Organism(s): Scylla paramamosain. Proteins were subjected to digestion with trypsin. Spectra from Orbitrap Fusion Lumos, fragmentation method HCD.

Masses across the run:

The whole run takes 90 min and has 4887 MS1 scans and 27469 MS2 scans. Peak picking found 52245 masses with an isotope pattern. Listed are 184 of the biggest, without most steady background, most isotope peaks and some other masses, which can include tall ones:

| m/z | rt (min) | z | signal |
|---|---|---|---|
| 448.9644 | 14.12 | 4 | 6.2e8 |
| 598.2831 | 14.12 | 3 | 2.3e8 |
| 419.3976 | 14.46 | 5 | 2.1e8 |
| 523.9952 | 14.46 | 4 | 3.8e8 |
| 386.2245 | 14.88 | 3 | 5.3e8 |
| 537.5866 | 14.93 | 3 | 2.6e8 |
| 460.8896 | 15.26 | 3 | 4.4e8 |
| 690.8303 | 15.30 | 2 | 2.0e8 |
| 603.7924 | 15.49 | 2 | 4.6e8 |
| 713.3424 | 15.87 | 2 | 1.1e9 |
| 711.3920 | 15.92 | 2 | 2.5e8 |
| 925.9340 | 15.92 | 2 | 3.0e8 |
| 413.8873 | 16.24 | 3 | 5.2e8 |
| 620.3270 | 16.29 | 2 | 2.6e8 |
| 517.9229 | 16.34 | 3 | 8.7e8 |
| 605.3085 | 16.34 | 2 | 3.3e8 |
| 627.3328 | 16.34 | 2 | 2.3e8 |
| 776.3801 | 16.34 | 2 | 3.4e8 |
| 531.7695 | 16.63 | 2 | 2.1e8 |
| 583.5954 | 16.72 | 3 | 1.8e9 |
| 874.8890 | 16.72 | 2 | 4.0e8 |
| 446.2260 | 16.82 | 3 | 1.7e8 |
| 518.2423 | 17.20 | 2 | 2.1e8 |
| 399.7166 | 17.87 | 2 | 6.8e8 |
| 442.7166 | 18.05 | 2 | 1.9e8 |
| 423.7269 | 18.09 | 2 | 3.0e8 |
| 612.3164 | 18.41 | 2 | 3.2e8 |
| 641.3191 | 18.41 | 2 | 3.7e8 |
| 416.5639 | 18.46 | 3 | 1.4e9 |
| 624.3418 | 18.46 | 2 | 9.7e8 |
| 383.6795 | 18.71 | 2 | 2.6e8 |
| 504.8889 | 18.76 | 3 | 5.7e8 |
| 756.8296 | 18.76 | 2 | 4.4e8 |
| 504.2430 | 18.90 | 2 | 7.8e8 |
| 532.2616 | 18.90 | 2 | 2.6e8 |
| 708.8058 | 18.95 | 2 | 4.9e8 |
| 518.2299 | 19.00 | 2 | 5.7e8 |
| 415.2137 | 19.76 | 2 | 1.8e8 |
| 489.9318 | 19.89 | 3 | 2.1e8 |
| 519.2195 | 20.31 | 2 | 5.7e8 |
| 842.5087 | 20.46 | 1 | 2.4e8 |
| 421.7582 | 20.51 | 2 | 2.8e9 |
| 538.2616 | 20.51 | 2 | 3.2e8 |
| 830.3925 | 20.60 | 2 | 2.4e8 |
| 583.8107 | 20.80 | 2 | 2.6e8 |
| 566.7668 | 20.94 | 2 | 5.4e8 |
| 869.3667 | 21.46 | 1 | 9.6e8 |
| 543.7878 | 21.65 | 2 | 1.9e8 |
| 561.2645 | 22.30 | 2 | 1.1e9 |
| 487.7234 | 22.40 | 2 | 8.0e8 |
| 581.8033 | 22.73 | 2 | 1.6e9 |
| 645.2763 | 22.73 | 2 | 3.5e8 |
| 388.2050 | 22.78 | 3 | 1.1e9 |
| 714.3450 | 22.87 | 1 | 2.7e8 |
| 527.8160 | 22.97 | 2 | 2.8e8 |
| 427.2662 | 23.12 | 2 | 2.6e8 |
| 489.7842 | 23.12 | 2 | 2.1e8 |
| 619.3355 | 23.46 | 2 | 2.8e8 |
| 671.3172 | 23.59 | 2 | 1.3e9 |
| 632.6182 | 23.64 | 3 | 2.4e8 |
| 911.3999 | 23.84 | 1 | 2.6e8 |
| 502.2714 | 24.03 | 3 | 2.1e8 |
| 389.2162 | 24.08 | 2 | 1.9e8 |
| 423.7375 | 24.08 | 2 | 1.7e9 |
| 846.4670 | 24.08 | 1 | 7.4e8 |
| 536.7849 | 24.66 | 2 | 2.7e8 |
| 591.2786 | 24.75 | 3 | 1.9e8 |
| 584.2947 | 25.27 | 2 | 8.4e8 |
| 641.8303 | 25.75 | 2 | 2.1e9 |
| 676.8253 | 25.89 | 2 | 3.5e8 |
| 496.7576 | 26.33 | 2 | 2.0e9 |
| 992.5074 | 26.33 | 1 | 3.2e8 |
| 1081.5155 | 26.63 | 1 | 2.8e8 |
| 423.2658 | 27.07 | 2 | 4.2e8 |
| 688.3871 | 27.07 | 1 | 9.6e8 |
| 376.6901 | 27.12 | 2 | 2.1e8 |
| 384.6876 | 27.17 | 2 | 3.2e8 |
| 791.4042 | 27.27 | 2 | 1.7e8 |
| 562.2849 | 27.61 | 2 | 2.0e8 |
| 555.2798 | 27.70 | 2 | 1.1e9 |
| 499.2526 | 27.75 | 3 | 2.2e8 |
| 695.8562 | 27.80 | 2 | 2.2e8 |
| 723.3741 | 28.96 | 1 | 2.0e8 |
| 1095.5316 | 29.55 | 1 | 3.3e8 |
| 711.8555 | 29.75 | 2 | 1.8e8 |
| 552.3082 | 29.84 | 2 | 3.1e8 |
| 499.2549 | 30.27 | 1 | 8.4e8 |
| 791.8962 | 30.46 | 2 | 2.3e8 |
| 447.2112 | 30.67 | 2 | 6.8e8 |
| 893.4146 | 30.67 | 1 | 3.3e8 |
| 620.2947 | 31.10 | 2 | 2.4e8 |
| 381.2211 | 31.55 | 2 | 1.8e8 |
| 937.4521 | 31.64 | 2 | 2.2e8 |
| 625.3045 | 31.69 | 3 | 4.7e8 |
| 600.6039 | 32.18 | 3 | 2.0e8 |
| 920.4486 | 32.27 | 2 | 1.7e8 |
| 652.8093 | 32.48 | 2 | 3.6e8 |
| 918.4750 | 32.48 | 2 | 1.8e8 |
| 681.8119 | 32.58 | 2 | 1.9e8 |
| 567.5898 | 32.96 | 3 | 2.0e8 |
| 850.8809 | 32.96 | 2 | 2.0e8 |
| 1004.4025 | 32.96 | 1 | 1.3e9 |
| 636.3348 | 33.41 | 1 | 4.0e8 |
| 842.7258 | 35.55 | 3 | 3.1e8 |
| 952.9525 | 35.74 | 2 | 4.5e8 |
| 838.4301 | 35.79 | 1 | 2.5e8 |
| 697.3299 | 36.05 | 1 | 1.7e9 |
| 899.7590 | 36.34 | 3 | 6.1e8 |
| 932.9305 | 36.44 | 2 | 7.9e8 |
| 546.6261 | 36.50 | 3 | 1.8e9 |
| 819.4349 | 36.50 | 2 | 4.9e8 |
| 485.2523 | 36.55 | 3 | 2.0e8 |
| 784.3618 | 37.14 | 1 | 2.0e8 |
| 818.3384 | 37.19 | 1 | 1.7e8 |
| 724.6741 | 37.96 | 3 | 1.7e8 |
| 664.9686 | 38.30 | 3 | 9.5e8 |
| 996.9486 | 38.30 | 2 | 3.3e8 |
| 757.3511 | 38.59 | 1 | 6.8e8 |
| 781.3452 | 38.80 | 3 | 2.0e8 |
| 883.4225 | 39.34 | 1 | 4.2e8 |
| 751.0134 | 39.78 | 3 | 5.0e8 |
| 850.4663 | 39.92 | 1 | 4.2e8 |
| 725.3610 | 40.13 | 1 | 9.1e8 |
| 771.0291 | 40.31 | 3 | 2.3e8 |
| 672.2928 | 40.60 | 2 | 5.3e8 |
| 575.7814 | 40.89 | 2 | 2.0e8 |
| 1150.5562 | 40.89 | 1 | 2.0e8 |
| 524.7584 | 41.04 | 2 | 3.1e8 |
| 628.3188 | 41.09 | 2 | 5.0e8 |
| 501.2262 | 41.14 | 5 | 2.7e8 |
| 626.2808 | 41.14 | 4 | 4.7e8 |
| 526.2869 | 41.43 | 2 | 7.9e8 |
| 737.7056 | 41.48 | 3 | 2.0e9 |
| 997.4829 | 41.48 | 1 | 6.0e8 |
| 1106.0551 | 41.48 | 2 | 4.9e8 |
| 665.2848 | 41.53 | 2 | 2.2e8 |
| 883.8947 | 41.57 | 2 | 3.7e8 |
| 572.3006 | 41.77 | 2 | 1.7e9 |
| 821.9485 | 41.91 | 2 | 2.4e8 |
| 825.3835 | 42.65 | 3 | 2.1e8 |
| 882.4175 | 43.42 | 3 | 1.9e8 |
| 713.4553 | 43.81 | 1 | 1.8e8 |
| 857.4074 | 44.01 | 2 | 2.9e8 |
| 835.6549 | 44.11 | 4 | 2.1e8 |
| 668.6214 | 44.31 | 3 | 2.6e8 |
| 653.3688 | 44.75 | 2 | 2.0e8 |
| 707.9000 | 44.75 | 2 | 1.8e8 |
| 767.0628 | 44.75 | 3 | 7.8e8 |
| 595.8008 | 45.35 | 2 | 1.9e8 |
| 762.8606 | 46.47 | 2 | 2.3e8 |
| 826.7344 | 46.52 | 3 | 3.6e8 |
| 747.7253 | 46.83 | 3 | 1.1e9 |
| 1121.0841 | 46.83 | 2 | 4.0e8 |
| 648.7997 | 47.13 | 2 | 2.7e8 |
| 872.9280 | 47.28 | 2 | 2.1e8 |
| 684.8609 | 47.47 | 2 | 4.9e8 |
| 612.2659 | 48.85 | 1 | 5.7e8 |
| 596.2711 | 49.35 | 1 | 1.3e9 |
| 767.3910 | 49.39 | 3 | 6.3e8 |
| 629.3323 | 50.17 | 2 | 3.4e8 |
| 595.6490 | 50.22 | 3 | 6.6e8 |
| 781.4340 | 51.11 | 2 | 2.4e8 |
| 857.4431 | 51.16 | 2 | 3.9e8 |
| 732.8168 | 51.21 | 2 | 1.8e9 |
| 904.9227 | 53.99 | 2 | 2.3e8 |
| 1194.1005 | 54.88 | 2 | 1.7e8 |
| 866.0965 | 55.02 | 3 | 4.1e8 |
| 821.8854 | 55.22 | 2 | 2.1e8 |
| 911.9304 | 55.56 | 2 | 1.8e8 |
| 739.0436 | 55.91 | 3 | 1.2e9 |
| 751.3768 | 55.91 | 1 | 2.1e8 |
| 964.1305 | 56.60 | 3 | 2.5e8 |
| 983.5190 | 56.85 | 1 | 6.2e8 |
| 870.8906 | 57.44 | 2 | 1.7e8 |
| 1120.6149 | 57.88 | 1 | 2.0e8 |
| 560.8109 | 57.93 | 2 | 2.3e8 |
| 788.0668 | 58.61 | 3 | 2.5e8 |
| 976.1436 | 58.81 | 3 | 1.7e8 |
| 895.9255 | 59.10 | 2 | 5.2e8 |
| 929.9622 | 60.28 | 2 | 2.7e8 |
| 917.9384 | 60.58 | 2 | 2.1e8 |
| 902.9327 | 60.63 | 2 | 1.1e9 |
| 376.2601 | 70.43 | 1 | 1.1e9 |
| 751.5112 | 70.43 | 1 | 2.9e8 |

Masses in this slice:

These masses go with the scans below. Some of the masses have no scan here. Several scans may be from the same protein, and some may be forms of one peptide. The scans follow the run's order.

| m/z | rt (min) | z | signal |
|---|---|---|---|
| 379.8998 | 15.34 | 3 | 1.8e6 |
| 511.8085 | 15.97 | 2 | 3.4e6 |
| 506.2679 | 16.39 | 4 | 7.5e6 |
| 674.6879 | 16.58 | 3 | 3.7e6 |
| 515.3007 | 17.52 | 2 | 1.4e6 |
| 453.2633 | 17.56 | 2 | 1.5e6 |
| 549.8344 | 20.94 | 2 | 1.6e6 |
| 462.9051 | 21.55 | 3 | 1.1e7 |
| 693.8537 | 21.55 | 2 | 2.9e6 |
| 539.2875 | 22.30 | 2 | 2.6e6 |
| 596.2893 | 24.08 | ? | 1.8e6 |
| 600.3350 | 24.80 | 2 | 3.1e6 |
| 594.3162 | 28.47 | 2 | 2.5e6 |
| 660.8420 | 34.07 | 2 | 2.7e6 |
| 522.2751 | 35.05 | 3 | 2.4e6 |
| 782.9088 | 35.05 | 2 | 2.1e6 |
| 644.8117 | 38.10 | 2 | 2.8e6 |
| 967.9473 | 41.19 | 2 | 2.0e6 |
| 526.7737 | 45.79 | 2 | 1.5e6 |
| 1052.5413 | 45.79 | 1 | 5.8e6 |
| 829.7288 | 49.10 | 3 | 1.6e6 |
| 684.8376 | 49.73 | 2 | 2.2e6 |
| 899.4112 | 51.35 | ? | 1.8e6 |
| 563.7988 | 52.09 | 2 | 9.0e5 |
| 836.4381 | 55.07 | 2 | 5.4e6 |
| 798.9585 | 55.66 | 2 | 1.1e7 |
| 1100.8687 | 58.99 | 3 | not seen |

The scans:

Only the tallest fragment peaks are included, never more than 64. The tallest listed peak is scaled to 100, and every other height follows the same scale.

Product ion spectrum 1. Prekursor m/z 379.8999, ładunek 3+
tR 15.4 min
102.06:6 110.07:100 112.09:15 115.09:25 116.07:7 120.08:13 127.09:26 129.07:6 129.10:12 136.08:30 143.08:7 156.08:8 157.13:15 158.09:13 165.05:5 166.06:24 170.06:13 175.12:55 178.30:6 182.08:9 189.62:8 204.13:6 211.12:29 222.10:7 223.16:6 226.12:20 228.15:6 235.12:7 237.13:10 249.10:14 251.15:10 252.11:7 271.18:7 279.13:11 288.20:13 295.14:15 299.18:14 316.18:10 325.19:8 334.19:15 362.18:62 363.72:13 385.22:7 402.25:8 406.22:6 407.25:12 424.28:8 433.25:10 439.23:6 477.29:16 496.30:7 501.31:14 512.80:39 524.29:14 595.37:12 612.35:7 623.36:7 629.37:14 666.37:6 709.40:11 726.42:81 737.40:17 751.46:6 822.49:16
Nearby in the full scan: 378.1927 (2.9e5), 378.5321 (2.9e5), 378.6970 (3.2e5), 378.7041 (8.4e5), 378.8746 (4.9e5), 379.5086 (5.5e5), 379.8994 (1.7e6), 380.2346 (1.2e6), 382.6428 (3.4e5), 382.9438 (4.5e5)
Peak annotations:
y1	175.12
y2	288.20
y3	402.25
y4	501.31
y5	629.37
y6	726.42
y6^2	363.72
y8^2	477.29
y9^2	512.80
y1-NH3	158.09
y2-NH3	271.18
y3-NH3	385.22
y5-NH3	612.35
y6-NH3	709.40
y7-NH3^2	433.25
a2	157.13
int(AAR)	299.18
int(PQV)	325.19
int(PQVN)	439.23
R-NH3 immonium	112.09
Candidate peptides: {"LAARPQVNLR": "99%"}

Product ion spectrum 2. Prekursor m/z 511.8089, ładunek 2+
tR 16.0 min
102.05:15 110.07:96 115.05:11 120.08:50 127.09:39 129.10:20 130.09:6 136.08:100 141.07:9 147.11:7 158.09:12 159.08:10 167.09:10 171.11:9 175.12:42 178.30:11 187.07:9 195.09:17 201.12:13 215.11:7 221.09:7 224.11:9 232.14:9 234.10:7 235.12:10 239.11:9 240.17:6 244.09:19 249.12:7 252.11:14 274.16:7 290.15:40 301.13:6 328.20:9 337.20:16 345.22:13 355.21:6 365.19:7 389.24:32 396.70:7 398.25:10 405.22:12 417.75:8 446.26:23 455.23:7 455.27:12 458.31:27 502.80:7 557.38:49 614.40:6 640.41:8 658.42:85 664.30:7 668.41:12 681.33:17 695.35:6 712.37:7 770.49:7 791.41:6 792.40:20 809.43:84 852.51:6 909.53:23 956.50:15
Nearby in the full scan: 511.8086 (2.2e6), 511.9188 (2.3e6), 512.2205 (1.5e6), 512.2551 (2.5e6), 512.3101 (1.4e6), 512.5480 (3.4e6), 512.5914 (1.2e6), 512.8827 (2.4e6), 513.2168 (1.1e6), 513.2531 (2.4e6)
Peak annotations:
y1	147.11
y3	389.24
y5	658.42
y6^2	398.25
b3	365.19
y1-H2O	129.10
y1-NH3	130.09
y5-H2O	640.41
a3	337.20
precursor-H2O^2	502.80
E immonium	102.05
H immonium	110.07
Candidate peptides: {"NLHIRELK": "85%", "something else": "15%"}

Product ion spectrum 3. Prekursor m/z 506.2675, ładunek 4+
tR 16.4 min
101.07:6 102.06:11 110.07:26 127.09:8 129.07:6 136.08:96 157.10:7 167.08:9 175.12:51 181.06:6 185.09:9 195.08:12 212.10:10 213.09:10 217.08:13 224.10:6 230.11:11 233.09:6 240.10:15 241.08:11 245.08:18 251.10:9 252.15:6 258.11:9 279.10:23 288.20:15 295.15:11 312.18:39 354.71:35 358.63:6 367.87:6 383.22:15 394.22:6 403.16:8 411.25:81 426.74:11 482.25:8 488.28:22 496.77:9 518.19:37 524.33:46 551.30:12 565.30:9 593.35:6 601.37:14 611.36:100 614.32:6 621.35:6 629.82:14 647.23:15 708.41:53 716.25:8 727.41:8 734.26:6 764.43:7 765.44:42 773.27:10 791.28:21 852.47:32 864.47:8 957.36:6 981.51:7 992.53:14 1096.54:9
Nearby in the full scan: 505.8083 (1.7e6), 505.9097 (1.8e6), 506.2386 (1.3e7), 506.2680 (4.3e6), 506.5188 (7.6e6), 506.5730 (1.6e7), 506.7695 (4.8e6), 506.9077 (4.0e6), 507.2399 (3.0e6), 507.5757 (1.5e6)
Peak annotations:
y1	175.12
y2	288.20
y4	488.28
y5	601.37
y6	764.43
b6	614.32
b7	727.41
b8	864.47
b9	992.53
b9^2	496.77
b10^2	565.30
b11^2	629.82
Q immonium	101.07
E immonium	102.06
H immonium	110.07
Y immonium	136.08
Candidate peptides: {"SRPVSSLHQHEYLAELR": "99%"}
Likely interfering peptide: QEYDESGPSIVHR (3+, m/z 506.24): b2 258.11, y2 312.18, y3 411.25, y4 524.33, y5 611.36, y6 708.41, y7 765.44, y8 852.47, y9 981.51, y10 1096.54

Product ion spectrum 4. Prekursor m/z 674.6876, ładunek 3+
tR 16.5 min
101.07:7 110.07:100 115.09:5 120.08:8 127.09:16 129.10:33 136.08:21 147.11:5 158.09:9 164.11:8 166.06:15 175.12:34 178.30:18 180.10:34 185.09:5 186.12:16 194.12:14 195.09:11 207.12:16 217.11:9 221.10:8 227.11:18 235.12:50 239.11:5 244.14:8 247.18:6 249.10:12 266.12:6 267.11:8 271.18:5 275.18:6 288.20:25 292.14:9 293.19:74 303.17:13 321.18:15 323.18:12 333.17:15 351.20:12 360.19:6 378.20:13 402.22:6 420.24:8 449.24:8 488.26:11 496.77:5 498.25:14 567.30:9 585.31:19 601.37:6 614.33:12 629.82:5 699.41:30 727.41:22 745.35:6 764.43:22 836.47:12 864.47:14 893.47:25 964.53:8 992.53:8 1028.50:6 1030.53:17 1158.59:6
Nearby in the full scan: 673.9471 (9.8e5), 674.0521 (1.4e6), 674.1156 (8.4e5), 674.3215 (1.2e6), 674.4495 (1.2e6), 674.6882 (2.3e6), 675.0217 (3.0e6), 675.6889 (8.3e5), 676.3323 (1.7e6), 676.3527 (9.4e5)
The same neutral mass as scan 3, at another charge and at about the same time. Shared peaks include that scan's b8, b9, b9^2, b11^2, y1, y2, y5 and y6.
Peak annotations:
y1	175.12
y2	288.20
y5	601.37
y6	764.43
y7	893.47
y8	1030.53
y9	1158.59
b2	244.14
b6	614.33
b7	727.41
b8	864.47
b9	992.53
b9^2	496.77
b11^2	629.82
y1-NH3	158.09
y2-NH3	271.18
b2-NH3	227.11
b3-H2O	323.18
a7	699.41
a8	836.47
a9	964.53
Q immonium	101.07
H immonium	110.07
Y immonium	136.08
Candidate peptides: {"SRPVSSLHQHEYLAELR": "99%"}

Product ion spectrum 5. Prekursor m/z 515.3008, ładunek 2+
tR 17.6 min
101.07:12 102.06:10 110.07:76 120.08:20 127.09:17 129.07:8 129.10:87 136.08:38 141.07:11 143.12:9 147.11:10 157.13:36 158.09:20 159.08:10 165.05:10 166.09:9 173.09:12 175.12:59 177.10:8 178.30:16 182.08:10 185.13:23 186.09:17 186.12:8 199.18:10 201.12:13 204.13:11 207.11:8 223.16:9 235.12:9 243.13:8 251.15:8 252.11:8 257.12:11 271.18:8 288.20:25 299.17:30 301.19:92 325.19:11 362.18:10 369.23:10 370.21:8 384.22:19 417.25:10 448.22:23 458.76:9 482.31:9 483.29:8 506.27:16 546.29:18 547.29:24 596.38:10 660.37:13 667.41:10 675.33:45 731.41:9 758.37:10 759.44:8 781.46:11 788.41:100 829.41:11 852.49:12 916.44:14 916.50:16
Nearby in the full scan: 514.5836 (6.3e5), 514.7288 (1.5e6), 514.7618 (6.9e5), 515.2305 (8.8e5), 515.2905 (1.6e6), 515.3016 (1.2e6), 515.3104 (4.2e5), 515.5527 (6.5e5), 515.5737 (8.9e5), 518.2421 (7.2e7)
Peak annotations:
y1	175.12
y2	288.20
y3	417.25
y4	546.29
y5	675.33
y6	788.41
y7	916.50
y7^2	458.76
y1-NH3	158.09
y2-NH3	271.18
E immonium	102.06
Candidate peptides: {"IKLEEEIR": "99%"}
Likely interfering peptide: IANAIVM[Oxidation]PGK (2+, m/z 515.29): y1 147.11, b2 185.13, y2 204.13, b3 299.17, y3 301.19, b4 370.21, y4 448.22, b5 483.29, y5 547.29, y6 660.37, y7 731.41

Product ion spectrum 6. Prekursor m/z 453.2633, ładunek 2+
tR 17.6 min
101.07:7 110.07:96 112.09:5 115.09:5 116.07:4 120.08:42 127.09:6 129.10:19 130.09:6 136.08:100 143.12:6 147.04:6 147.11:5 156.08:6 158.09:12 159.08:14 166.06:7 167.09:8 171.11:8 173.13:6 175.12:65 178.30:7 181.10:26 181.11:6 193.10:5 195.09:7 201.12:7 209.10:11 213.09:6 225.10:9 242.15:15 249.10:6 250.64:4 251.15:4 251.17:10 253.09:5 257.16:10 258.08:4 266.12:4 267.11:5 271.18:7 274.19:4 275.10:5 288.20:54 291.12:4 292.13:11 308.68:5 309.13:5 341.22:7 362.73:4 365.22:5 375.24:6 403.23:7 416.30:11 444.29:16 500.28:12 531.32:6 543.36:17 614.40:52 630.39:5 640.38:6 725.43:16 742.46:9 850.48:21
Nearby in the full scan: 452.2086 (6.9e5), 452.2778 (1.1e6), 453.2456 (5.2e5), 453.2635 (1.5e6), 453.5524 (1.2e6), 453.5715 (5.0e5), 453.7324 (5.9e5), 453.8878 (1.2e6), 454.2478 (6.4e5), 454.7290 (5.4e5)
Peak annotations:
y1	175.12
y2	274.19
y4	444.29
y5	543.36
y6	614.40
y7	742.46
b2	292.13
y1-NH3	158.09
y2-NH3	257.16
y7-NH3	725.43
b2-NH3	275.10
int(AVA)	242.15
int(AVAV)	341.22
Q immonium	101.07
R-NH3 immonium	112.09
Y immonium	136.08
Candidate peptides: {"YQAVAVVR": "99%"}

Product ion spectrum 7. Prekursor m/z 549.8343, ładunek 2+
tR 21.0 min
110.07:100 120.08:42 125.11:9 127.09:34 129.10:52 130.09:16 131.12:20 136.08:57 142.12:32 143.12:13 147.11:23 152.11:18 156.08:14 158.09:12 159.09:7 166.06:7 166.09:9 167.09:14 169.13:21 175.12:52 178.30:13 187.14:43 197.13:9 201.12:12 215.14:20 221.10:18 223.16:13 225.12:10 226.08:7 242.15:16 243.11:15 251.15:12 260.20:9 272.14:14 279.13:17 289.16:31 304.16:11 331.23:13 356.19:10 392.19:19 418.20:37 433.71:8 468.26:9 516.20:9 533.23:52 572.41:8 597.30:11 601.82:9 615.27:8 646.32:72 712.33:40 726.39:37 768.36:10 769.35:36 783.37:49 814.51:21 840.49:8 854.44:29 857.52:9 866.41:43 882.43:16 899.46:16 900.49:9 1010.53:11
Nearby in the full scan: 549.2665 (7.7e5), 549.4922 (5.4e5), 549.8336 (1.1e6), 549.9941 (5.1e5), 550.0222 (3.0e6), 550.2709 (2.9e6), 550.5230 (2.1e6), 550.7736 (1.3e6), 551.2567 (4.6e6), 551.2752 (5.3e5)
Peak annotations:
y1	147.11
y2	260.20
y3	331.23
y7	857.52
b2	242.15
b3	356.19
y1-H2O	129.10
y1-NH3	130.09
y7-NH3	840.49
b2-NH3	225.12
Candidate peptides: {"LQNQLK[Carbamyl]ALK": "40%", "something else": "60%"}

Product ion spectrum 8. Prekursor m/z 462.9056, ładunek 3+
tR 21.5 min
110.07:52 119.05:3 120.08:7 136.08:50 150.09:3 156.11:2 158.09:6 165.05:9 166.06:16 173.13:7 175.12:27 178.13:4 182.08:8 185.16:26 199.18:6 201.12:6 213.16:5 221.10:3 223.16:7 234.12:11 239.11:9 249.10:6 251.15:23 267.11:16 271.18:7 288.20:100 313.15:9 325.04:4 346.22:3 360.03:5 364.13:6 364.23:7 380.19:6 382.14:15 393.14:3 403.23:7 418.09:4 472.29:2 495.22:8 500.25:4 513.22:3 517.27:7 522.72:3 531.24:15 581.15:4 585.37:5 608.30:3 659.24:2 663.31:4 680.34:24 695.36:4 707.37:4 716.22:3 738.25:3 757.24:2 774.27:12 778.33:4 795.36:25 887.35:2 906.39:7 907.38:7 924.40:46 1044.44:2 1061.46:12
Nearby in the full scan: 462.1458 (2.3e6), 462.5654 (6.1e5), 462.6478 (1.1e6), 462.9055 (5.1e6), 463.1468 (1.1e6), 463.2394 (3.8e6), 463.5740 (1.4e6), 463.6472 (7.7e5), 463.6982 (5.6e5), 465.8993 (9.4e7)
Peak annotations:
y1	175.12
y2	288.20
y3	403.23
y4	517.27
y5	680.34
y6	795.36
y7	924.40
y8	1061.46
y8^2	531.24
b2	213.16
b6	707.37
y1-NH3	158.09
y2-NH3	271.18
y4-NH3	500.25
y5-NH3	663.31
y6-NH3	778.33
y7-H2O	906.39
y7-NH3	907.38
y8-NH3	1044.44
y8-NH3^2	522.72
a2	185.16
int(IH-CO)	223.16
int(HE-CO)	239.11
int(HE-H2O)	249.10
int(IH)	251.15
int(HE)	267.11
int(HED-H2O)	364.13
int(IIH)	364.23
int(IHE)	380.19
int(HED)	382.14
int(DYN)	393.14
int(IHED)	495.22
H immonium	110.07
Y immonium	136.08
Candidate peptides: {"VIIHEDYNDLR": "99%"}

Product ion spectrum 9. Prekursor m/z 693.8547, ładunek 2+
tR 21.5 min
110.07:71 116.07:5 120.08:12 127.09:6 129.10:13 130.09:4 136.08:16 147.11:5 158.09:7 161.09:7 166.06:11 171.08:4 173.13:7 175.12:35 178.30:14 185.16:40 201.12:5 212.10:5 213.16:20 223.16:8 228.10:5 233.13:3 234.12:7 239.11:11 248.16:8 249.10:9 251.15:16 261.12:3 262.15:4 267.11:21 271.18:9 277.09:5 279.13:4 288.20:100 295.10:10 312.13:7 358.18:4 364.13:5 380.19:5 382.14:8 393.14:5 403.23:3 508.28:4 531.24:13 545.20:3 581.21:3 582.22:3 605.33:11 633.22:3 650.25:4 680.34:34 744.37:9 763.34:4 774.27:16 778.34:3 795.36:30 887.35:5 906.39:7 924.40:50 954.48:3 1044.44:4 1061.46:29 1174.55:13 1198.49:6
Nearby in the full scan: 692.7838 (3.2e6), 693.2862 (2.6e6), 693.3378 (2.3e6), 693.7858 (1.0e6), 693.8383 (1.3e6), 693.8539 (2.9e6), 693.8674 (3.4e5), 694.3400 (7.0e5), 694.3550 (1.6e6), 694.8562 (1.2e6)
Same neutral mass as scan 8, at another charge and at about the same time. Shared peaks include that scan's y1, y2, y3, y5, y6, y7, y8 and y8^2.
Peak annotations:
y1	175.12
y2	288.20
y3	403.23
y5	680.34
y6	795.36
y7	924.40
y8	1061.46
y8^2	531.24
y9	1174.55
b2	213.16
y1-NH3	158.09
y2-NH3	271.18
y6-NH3	778.34
y7-H2O	906.39
y8-NH3	1044.44
a2	185.16
int(IH-CO)	223.16
int(HE-CO)	239.11
int(HE-H2O)	249.10
int(IH)	251.15
int(HE)	267.11
int(HED-H2O)	364.13
int(IHE)	380.19
int(HED)	382.14
int(DYN)	393.14
int(HEDY)	545.20
H immonium	110.07
Y immonium	136.08
Candidate peptides: {"VIIHEDYNDLR": "99%"}

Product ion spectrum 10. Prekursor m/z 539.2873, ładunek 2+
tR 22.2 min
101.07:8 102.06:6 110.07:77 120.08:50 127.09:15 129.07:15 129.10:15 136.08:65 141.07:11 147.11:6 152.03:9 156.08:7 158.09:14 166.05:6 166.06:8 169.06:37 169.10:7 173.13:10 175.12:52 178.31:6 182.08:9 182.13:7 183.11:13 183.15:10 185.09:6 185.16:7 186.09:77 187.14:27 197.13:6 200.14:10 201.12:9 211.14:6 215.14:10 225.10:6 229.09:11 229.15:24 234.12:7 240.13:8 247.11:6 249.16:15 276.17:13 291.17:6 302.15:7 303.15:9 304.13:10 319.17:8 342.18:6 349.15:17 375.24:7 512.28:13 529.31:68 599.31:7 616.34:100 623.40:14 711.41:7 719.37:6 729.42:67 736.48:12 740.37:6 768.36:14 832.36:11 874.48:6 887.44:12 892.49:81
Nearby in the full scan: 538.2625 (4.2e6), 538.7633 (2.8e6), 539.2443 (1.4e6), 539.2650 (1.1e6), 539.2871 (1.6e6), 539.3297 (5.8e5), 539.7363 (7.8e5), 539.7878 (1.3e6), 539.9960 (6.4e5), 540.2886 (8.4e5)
Peak annotations:
y1	175.12
y3	319.17
y5	529.31
y6	616.34
y7	729.42
y8	892.49
b2	186.09
b3	349.15
y3-NH3	302.15
y5-NH3	512.28
y6-NH3	599.31
y7-H2O	711.41
y8-H2O	874.48
b2-NH3	169.06
a2	158.09
int(LS-CO)	173.13
int(LS-H2O)	183.11
int(PI-CO)	183.15
int(SP)	185.09
int(LS)	201.12
int(PI)	211.14
Q immonium	101.07
Y immonium	136.08
Candidate peptides: {"GQYLSPIGSR": "99%"}

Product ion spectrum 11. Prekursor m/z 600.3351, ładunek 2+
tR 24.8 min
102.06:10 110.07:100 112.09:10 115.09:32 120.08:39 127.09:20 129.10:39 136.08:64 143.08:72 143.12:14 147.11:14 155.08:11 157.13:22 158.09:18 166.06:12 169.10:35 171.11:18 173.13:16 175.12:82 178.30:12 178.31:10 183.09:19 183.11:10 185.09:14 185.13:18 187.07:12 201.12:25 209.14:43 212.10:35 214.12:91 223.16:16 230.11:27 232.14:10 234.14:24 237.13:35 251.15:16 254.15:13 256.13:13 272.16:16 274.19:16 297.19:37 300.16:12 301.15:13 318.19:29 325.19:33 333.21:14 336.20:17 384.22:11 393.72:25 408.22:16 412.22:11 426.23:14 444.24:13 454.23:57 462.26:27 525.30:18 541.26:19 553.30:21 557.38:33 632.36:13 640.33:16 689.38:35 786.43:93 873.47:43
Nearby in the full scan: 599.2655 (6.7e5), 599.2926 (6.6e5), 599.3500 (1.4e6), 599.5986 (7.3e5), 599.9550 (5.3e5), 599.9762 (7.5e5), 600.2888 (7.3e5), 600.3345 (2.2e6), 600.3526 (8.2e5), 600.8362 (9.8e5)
Peak annotations:
y1	147.11
y2	234.14
y3	333.21
y4	462.26
y6	632.36
y7	689.38
y8	786.43
y8^2	393.72
y9	873.47
b2	143.08
b3	214.12
y1-H2O	129.10
y4-H2O	444.24
a2	115.09
int(PGG)	212.10
int(ALS-H2O)	254.15
int(ALS)	272.16
int(GIE)	300.16
int(PGGI)	325.19
int(PGGIE)	454.23
int(PGGIEV)	553.30
E immonium	102.06
Candidate peptides: {"AAALSPGGIEVSK": "99%"}

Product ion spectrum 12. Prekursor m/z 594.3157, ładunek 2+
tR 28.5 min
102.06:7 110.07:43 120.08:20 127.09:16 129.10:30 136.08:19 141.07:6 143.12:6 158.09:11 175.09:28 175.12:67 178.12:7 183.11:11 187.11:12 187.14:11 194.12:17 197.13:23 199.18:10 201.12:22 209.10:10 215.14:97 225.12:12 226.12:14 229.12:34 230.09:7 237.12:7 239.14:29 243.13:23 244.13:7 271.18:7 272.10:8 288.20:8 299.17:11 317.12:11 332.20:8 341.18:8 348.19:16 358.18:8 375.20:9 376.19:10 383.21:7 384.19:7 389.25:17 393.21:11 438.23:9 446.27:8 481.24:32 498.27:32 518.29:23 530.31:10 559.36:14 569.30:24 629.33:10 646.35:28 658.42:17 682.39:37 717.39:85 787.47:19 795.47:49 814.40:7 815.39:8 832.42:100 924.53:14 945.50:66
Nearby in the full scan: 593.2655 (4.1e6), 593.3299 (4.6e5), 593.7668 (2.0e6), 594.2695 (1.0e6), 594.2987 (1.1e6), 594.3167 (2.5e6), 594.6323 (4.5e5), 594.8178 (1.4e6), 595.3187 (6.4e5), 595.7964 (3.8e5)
Peak annotations:
y1	175.12
y2	288.20
y3	389.25
y4	518.29
y5	646.35
y6	717.39
y7	832.42
y8	945.50
b2	243.13
y1-NH3	158.09
y2-NH3	271.18
y5-NH3	629.33
y7-H2O	814.40
y7-NH3	815.39
b2-H2O	225.12
a1	102.06
a2	215.14
int(LD-CO)	201.12
int(LD)	229.12
Candidate peptides: {"ELLDAQETIR": "99%"}

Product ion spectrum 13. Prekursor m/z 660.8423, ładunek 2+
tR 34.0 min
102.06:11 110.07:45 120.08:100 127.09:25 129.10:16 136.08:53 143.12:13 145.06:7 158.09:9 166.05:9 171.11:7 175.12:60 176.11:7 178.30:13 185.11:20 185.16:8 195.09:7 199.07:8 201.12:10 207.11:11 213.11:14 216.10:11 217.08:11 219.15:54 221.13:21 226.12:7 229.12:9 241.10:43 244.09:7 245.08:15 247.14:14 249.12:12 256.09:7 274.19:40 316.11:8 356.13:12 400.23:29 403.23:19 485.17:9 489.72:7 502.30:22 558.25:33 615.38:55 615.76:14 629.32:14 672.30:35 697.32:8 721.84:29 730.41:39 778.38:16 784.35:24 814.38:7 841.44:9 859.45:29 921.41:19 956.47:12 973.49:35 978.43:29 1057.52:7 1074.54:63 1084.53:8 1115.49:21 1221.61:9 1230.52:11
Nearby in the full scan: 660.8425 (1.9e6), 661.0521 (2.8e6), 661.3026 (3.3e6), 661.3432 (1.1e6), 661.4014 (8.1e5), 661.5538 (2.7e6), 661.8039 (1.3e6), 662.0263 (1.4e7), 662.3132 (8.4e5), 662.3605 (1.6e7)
Peak annotations:
y1	175.12
y2	274.19
y3	403.23
y4	502.30
y5	615.38
y6	730.41
y7	859.45
y8	973.49
y9	1074.54
y10	1221.61
b2	247.14
y1-NH3	158.09
y7-H2O	841.44
y8-NH3	956.47
y9-NH3	1057.52
a2	219.15
int(DL-CO)	201.12
int(TN)	216.10
int(ED-CO)	217.08
int(FT-CO)	221.13
int(DL)	229.12
int(NE)	244.09
int(ED)	245.08
int(FT)	249.12
E immonium	102.06
F immonium	120.08
Candidate peptides: {"VFTNEDLVEVR": "99%"}

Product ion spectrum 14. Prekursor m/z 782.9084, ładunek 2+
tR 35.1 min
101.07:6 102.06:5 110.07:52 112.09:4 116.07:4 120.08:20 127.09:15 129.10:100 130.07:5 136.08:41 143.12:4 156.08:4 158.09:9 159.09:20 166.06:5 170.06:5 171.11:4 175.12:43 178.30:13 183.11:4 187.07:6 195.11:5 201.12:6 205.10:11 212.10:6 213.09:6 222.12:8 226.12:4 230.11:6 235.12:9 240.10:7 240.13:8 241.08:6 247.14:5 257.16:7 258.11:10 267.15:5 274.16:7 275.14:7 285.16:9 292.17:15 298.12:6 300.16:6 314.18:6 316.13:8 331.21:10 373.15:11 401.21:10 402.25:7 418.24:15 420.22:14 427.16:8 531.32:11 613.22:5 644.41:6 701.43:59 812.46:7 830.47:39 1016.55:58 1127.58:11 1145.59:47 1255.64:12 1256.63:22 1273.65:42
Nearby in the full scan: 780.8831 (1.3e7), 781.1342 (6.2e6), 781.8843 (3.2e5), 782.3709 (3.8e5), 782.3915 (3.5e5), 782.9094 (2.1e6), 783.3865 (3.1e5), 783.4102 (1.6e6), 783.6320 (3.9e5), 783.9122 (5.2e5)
Peak annotations:
y1	175.12
y3	331.21
y4	418.24
y5	531.32
y6	644.41
y7	701.43
y8	830.47
y9	1016.55
y10	1145.59
y11	1273.65
b2	292.17
b3	420.22
y1-NH3	158.09
y2-NH3	257.16
y3-NH3	314.18
y4-NH3	401.21
y8-H2O	812.46
y10-H2O	1127.58
y11-H2O	1255.64
y11-NH3	1256.63
b2-H2O	274.16
b2-NH3	275.14
int(GL-CO)	143.12
int(GL)	171.11
int(IS-H2O)	183.11
int(EG)	187.07
int(IS)	201.12
int(QE-CO)	230.11
int(QE-H2O)	240.10
int(QE)	258.11
int(EW-H2O)	298.12
int(EGL)	300.16
int(EW)	316.13
int(WEG)	373.15
Q immonium	101.07
E immonium	102.06
R-NH3 immonium	112.09
Y immonium	136.08
W immonium	159.09
Candidate peptides: {"YKQEWEGLISGVR": "99%"}

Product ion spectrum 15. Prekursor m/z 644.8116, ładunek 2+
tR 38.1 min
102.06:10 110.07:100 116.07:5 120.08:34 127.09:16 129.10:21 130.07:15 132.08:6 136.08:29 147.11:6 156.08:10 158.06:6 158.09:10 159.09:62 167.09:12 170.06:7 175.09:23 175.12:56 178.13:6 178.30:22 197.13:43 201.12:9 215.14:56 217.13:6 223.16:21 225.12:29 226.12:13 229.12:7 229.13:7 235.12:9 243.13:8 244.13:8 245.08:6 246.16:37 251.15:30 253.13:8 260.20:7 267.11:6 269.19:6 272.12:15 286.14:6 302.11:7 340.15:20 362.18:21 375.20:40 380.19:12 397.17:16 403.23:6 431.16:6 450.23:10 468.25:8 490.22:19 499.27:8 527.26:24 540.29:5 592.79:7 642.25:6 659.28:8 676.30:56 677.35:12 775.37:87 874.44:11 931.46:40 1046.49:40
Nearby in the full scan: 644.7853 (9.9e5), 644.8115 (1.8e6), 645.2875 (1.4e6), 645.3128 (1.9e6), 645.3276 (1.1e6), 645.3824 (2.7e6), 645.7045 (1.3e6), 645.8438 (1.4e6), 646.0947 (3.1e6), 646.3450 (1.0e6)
Peak annotations:
y1	175.12
y2	246.16
y3	375.20
y4	490.22
y5	676.30
y6	775.37
y7	874.44
y8	931.46
y9	1046.49
b2	243.13
y1-NH3	158.09
y2-NH3	229.13
y5-NH3	659.28
b2-H2O	225.12
b3-H2O	340.15
b4-H2O	397.17
a1	102.06
a2	215.14
int(LD-CO)	201.12
int(LD)	229.12
int(DE)	245.08
int(DGV)	272.12
int(LDG)	286.14
int(WD)	302.11
int(WDE)	431.16
W immonium	159.09
Candidate peptides: {"ELDGVVWDEAR": "99%"}

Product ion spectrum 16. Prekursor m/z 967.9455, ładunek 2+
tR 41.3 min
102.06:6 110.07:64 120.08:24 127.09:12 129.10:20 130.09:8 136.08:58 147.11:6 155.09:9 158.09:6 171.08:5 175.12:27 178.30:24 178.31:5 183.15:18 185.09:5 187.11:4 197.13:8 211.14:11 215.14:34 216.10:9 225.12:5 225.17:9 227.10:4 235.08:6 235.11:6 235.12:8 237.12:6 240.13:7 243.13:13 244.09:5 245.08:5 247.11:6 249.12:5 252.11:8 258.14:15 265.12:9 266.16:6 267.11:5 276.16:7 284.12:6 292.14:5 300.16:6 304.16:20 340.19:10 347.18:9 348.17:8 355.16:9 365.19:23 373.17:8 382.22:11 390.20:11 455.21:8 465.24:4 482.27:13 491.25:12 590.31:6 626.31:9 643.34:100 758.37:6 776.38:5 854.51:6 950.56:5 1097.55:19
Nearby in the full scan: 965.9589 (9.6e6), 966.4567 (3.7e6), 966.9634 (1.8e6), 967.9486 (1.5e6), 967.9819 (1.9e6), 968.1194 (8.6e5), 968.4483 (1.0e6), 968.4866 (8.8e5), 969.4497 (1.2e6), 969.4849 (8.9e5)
Peak annotations:
y1	175.12
y2	304.16
y5	643.34
y6	758.37
y9	1097.55
b2	243.13
y1-NH3	158.09
y5-NH3	626.31
b2-H2O	225.12
a1	102.06
a2	215.14
int(EPI)	340.19
int(DEPI)	455.21
Y immonium	136.08
Candidate peptides: {"ELYTSDEPIEDPIEER": "90%"}

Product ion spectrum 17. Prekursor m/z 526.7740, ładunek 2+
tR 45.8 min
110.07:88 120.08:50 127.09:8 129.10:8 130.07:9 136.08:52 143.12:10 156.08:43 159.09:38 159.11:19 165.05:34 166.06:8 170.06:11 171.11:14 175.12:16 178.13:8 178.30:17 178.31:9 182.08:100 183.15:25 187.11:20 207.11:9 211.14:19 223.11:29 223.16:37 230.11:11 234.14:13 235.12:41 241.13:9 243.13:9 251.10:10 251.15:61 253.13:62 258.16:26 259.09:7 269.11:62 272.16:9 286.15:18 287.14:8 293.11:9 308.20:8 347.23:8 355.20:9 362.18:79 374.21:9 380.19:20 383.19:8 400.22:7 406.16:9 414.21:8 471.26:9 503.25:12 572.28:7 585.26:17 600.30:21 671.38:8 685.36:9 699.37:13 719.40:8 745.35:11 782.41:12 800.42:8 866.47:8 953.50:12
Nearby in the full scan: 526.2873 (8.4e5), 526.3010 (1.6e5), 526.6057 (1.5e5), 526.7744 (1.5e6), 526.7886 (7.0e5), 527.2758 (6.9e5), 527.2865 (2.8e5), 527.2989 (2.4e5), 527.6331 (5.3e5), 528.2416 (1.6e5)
Peak annotations:
y1	182.08
y2	269.11
y8	866.47
b2	286.15
b3	414.21
b5	572.28
b6	685.36
y2-H2O	251.10
a2	258.16
int(TGI)	272.16
int(QTG)	287.14
int(QTGI)	400.22
Y immonium	136.08
W immonium	159.09
Candidate peptides: {"WVQTGIVSY": "99%"}

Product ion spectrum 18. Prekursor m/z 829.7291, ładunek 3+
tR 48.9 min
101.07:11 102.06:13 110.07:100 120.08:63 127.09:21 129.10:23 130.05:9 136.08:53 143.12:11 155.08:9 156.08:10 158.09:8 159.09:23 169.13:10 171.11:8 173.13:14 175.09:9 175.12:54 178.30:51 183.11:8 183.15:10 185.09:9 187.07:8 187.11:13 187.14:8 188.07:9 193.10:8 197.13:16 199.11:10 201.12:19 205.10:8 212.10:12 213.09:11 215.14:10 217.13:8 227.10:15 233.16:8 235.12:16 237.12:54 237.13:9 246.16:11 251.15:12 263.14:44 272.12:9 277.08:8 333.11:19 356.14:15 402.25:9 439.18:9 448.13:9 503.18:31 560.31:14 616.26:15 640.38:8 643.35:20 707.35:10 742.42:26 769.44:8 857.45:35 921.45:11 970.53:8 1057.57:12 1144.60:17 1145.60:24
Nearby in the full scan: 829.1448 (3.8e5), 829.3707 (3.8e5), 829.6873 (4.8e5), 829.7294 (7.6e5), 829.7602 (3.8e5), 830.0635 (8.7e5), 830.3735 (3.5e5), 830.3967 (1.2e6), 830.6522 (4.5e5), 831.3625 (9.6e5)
Peak annotations:
y1	175.12
y2	246.16
y5	560.31
y6	707.35
y8	921.45
y1-NH3	158.09
y6-CH4SO	643.35
y7-CH4SO	742.42
y8-CH4SO	857.45
y9-CH4SO	970.53
y10-CH4SO	1057.57
y11-CH4SO	1144.60
a2	237.12
Q immonium	101.07
E immonium	102.06
Y immonium	136.08
y11-CH4SO iso1	1145.60
Candidate peptides: {"TYPEEM[Oxidation]IQTGISSIDVM[Oxidation]NSIAR": "60%", "something else": "40%"}

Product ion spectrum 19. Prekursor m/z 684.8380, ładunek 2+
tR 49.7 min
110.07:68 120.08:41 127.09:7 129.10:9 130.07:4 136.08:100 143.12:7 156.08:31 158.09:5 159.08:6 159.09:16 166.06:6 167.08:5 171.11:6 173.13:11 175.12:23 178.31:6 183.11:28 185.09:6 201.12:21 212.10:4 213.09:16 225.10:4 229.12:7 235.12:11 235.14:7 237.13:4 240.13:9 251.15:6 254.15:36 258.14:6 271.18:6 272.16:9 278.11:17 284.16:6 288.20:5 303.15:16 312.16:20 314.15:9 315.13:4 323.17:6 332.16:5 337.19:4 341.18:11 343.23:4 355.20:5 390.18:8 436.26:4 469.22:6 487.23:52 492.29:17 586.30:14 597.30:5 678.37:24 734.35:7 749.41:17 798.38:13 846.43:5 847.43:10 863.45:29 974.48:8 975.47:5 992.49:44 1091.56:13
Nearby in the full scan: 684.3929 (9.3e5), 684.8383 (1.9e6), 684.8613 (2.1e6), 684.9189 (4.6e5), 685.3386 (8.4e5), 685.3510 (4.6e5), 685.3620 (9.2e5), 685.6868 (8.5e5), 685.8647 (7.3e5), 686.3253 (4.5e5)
Peak annotations:
y1	175.12
y2	288.20
y4	492.29
y5	678.37
y6	749.41
y7	863.45
y8	992.49
y9	1091.56
b3	278.11
y1-NH3	158.09
y2-NH3	271.18
y7-NH3	846.43
y8-H2O	974.48
y8-NH3	975.47
int(VE-CO)	201.12
int(VE)	229.12
int(ENA)	315.13
F immonium	120.08
Y immonium	136.08
W immonium	159.09
Candidate peptides: {"GGYVENAWGFLR": "99%"}

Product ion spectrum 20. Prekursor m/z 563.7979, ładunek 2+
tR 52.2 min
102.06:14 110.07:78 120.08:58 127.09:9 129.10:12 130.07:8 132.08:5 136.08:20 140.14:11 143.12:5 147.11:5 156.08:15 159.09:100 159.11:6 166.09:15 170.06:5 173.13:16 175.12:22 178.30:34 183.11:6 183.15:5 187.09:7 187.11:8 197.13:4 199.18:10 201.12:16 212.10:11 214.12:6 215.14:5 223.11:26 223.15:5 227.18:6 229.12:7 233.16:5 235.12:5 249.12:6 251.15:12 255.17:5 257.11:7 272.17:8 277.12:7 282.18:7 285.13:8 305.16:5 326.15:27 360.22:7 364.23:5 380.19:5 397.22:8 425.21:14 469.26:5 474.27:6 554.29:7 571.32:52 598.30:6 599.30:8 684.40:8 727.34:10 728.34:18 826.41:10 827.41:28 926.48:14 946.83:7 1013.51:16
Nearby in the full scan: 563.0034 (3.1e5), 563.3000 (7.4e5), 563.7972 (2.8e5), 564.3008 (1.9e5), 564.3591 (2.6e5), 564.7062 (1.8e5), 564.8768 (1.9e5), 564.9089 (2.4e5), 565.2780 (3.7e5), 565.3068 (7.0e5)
Peak annotations:
y1	175.12
y3	469.26
y4	598.30
y5	727.34
y6	826.41
b2	201.12
y2-NH3	305.16
b2-H2O	183.11
b3-H2O	282.18
a2	173.13
precursor-H2O^2	554.29
E immonium	102.06
F immonium	120.08
y4 iso1	599.30
y5 iso1	728.34
y6 iso1	827.41
Candidate peptides: {"LSVVEEFFR with an M+1 precursor": "90%"}

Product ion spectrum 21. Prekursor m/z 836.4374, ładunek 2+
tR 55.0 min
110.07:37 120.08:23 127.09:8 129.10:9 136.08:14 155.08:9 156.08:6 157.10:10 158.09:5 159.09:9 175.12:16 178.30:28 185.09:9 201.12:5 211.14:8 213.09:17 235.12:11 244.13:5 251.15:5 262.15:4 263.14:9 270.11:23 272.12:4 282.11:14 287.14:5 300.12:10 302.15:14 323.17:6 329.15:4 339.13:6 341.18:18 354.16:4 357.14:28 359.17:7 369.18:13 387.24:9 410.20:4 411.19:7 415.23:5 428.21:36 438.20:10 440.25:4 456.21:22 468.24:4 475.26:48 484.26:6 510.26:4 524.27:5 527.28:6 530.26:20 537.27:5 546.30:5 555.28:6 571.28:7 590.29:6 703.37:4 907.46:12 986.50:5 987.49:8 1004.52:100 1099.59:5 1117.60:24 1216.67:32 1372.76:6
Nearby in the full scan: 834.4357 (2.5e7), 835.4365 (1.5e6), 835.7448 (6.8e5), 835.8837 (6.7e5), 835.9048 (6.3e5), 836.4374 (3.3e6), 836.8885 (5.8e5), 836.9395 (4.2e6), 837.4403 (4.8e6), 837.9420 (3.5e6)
Peak annotations:
y1	175.12
y2	262.15
y4	475.26
y5	590.29
y6	703.37
y8	907.46
y9	1004.52
y10	1117.60
y11	1216.67
y13	1372.76
b2	185.09
b3	300.12
b4	357.14
b5	456.21
b6	555.28
y1-NH3	158.09
y3-NH3	359.17
y9-H2O	986.50
y9-NH3	987.49
y10-H2O	1099.59
b3-H2O	282.11
b4-H2O	339.13
b5-H2O	438.20
b6-H2O	537.27
a2	157.10
a3	272.12
a4	329.15
a5	428.21
a6	527.28
int(PG-CO)	127.09
int(PG)	155.08
int(LP)	211.14
int(PD)	213.09
int(PDG)	270.11
int(PGF)	302.15
int(PDGV)	369.18
int(LPGF)	415.23
int(PDGVV)	468.24
int(PGFID)	530.26
F immonium	120.08
Candidate peptides: {"SPDGVVLPGFIDVNSR": "99%"}

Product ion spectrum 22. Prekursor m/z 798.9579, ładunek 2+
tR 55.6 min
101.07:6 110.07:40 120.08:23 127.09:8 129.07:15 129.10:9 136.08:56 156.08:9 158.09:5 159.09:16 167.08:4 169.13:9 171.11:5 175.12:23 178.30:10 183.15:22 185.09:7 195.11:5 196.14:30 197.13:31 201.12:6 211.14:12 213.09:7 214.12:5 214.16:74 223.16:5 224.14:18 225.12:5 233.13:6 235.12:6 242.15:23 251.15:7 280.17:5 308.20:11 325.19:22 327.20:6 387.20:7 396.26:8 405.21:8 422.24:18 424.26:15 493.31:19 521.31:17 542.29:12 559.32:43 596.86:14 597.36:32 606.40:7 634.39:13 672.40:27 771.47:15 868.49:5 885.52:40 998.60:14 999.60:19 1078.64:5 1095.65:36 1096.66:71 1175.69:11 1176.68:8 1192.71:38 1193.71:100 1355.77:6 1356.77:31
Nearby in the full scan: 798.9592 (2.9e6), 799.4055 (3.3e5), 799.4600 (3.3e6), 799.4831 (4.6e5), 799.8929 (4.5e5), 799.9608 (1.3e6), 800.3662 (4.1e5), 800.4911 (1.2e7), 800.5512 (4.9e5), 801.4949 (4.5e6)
Peak annotations:
y1	175.12
y5	559.32
y6	672.40
y7	771.47
y8	885.52
y9	998.60
y10	1095.65
y11	1192.71
y11^2	596.86
y12	1355.77
b2	242.15
b3	405.21
y1-NH3	158.09
y5-NH3	542.29
y8-NH3	868.49
b2-H2O	224.14
b2-NH3	225.12
b3-H2O	387.20
a1	101.07
a2	214.16
int(PS-H2O)	167.08
int(PI-CO)	183.15
int(PS)	185.09
int(PP)	195.11
int(SL)	201.12
int(PI)	211.14
int(NV)	214.12
int(PPI)	308.20
int(PIN)	325.19
int(INV)	327.20
int(PPIN)	422.24
int(PINV)	424.26
int(PPINV)	521.31
int(PPINVL)	634.39
Y immonium	136.08
Candidate peptides: {"QIYPPINVLPSLSR": "99%"}

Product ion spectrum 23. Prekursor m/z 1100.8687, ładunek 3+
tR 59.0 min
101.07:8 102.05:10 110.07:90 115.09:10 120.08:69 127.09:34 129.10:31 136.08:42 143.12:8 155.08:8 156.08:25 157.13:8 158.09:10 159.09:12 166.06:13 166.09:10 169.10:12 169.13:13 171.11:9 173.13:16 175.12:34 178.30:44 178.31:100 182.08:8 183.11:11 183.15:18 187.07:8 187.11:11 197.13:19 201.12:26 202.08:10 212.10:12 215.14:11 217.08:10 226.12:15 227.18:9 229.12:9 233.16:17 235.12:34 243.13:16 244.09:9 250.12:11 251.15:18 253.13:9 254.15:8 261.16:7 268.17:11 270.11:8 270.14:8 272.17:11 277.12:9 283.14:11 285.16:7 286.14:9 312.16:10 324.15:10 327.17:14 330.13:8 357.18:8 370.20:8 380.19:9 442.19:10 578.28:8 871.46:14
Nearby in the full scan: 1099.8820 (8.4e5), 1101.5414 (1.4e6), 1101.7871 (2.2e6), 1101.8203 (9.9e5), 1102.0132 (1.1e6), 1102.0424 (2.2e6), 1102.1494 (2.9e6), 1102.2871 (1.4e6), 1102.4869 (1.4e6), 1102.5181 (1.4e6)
Peak annotations: none
Candidate peptides: not identified

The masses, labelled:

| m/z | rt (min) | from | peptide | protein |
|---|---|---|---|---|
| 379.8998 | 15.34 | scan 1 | LAARPQVNLR | Fascin-like domain-containing protein (A0AAW0USL0) |
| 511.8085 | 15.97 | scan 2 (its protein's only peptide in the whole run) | NLHIRELK | non-specific serine/threonine protein kinase (A0AAW0U918) (rests on one peptide) |
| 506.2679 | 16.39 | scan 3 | SRPVSSLHQHEYLAELR | Protein unzipped (A0AAW0UL84) |
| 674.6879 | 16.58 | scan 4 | SRPVSSLHQHEYLAELR | Protein unzipped (A0AAW0UL84) |
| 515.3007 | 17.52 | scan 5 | IKLEEEIR | Moesin/ezrin/radixin homolog 1 (A0AAW0U9Q2) |
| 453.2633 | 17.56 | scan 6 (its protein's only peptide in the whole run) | YQAVAVVR | Transferrin-like domain-containing protein (A0AAW0T864) (rests on one peptide) |
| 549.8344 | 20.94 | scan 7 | LQNQLK[Carbamyl]ALK (only a guess) | Moesin/ezrin/radixin homolog 1 (A0AAW0U9Q2), if the peptide is right |
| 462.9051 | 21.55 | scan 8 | VIIHEDYNDLR | Peptidase S1 domain-containing protein (A0AAW0TZH5) |
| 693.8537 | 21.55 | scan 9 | VIIHEDYNDLR | Peptidase S1 domain-containing protein (A0AAW0TZH5) |
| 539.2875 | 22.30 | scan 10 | GQYLSPIGSR | Fascin-like domain-containing protein (A0AAW0USL0) |
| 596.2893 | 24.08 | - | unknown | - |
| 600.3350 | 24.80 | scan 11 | AAALSPGGIEVSK | Protein unzipped (A0AAW0UL84) |
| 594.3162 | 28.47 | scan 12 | ELLDAQETIR | Moesin/ezrin/radixin homolog 1 (A0AAW0U9Q2) |
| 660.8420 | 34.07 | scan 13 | VFTNEDLVEVR | 60S acidic ribosomal protein P0 (A0AAW0TK62) |
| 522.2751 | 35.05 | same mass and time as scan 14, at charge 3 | YKQEWEGLISGVR | SMB domain-containing protein (A0AAW0V3Y8) |
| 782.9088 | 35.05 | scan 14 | YKQEWEGLISGVR | SMB domain-containing protein (A0AAW0V3Y8) |
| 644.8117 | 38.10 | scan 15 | ELDGVVWDEAR | Protein unzipped (A0AAW0UL84) |
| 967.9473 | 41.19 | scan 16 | ELYTSDEPIEDPIEER | Moesin/ezrin/radixin homolog 1 (A0AAW0U9Q2) |
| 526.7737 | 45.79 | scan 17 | WVQTGIVSY | Peptidase S1 domain-containing protein (A0AAW0TZH5) |
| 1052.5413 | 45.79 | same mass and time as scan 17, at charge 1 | WVQTGIVSY | Peptidase S1 domain-containing protein (A0AAW0TZH5) |
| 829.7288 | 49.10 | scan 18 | TYPEEM[Oxidation]IQTGISSIDVM[Oxidation]NSIAR (uncertain) | Vacuolar proton pump subunit B (A0A168SAB3), if the peptide is right |
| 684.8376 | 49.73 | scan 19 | GGYVENAWGFLR | SMB domain-containing protein (A0AAW0V3Y8) |
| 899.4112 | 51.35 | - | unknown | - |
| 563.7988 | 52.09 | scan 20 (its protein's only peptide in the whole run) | LSVVEEFFR with an M+1 precursor | Transferrin-like domain-containing protein (A0AAW0T864) (rests on one peptide) |
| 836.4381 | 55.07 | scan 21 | SPDGVVLPGFIDVNSR | Protein unzipped (A0AAW0UL84) |
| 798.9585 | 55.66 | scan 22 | QIYPPINVLPSLSR | Vacuolar proton pump subunit B (A0A168SAB3) |
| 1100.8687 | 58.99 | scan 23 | unknown | - |

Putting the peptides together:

- Scans 1 and 10: 2 peptides of Fascin-like domain-containing protein (O3P69_000769, A0AAW0USL0). These scans cover residues 273-282 and 364-373 of its 633 residues.
- Scans 3, 4, 11, 15 and 21: 4 peptides of Protein unzipped (O3P69_002590, A0AAW0UL84). These scans cover residues 112-124, 133-148, 176-186 and 306-322 of its 408 residues.
- Scans 5, 12 and 16: 3 peptides of Moesin/ezrin/radixin homolog 1 (O3P69_005045, A0AAW0U9Q2). These scans cover residues 469-478, 520-527 and 600-615 of its 684 residues. Scan 7 may belong here too.
- Scans 6 and 20: 2 peptides of Transferrin-like domain-containing protein (O3P69_015788, A0AAW0T864). These scans cover residues 107-114 and 239-247 of its 751 residues.
- Scans 8, 9 and 17: 2 peptides of Peptidase S1 domain-containing protein (O3P69_014856, A0AAW0TZH5). These scans cover residues 454-464 and 579-587 of its 618 residues.
- Scans 14 and 19: 2 peptides of SMB domain-containing protein (O3P69_007356, A0AAW0V3Y8). These scans cover residues 294-306 and 355-366 of its 525 residues.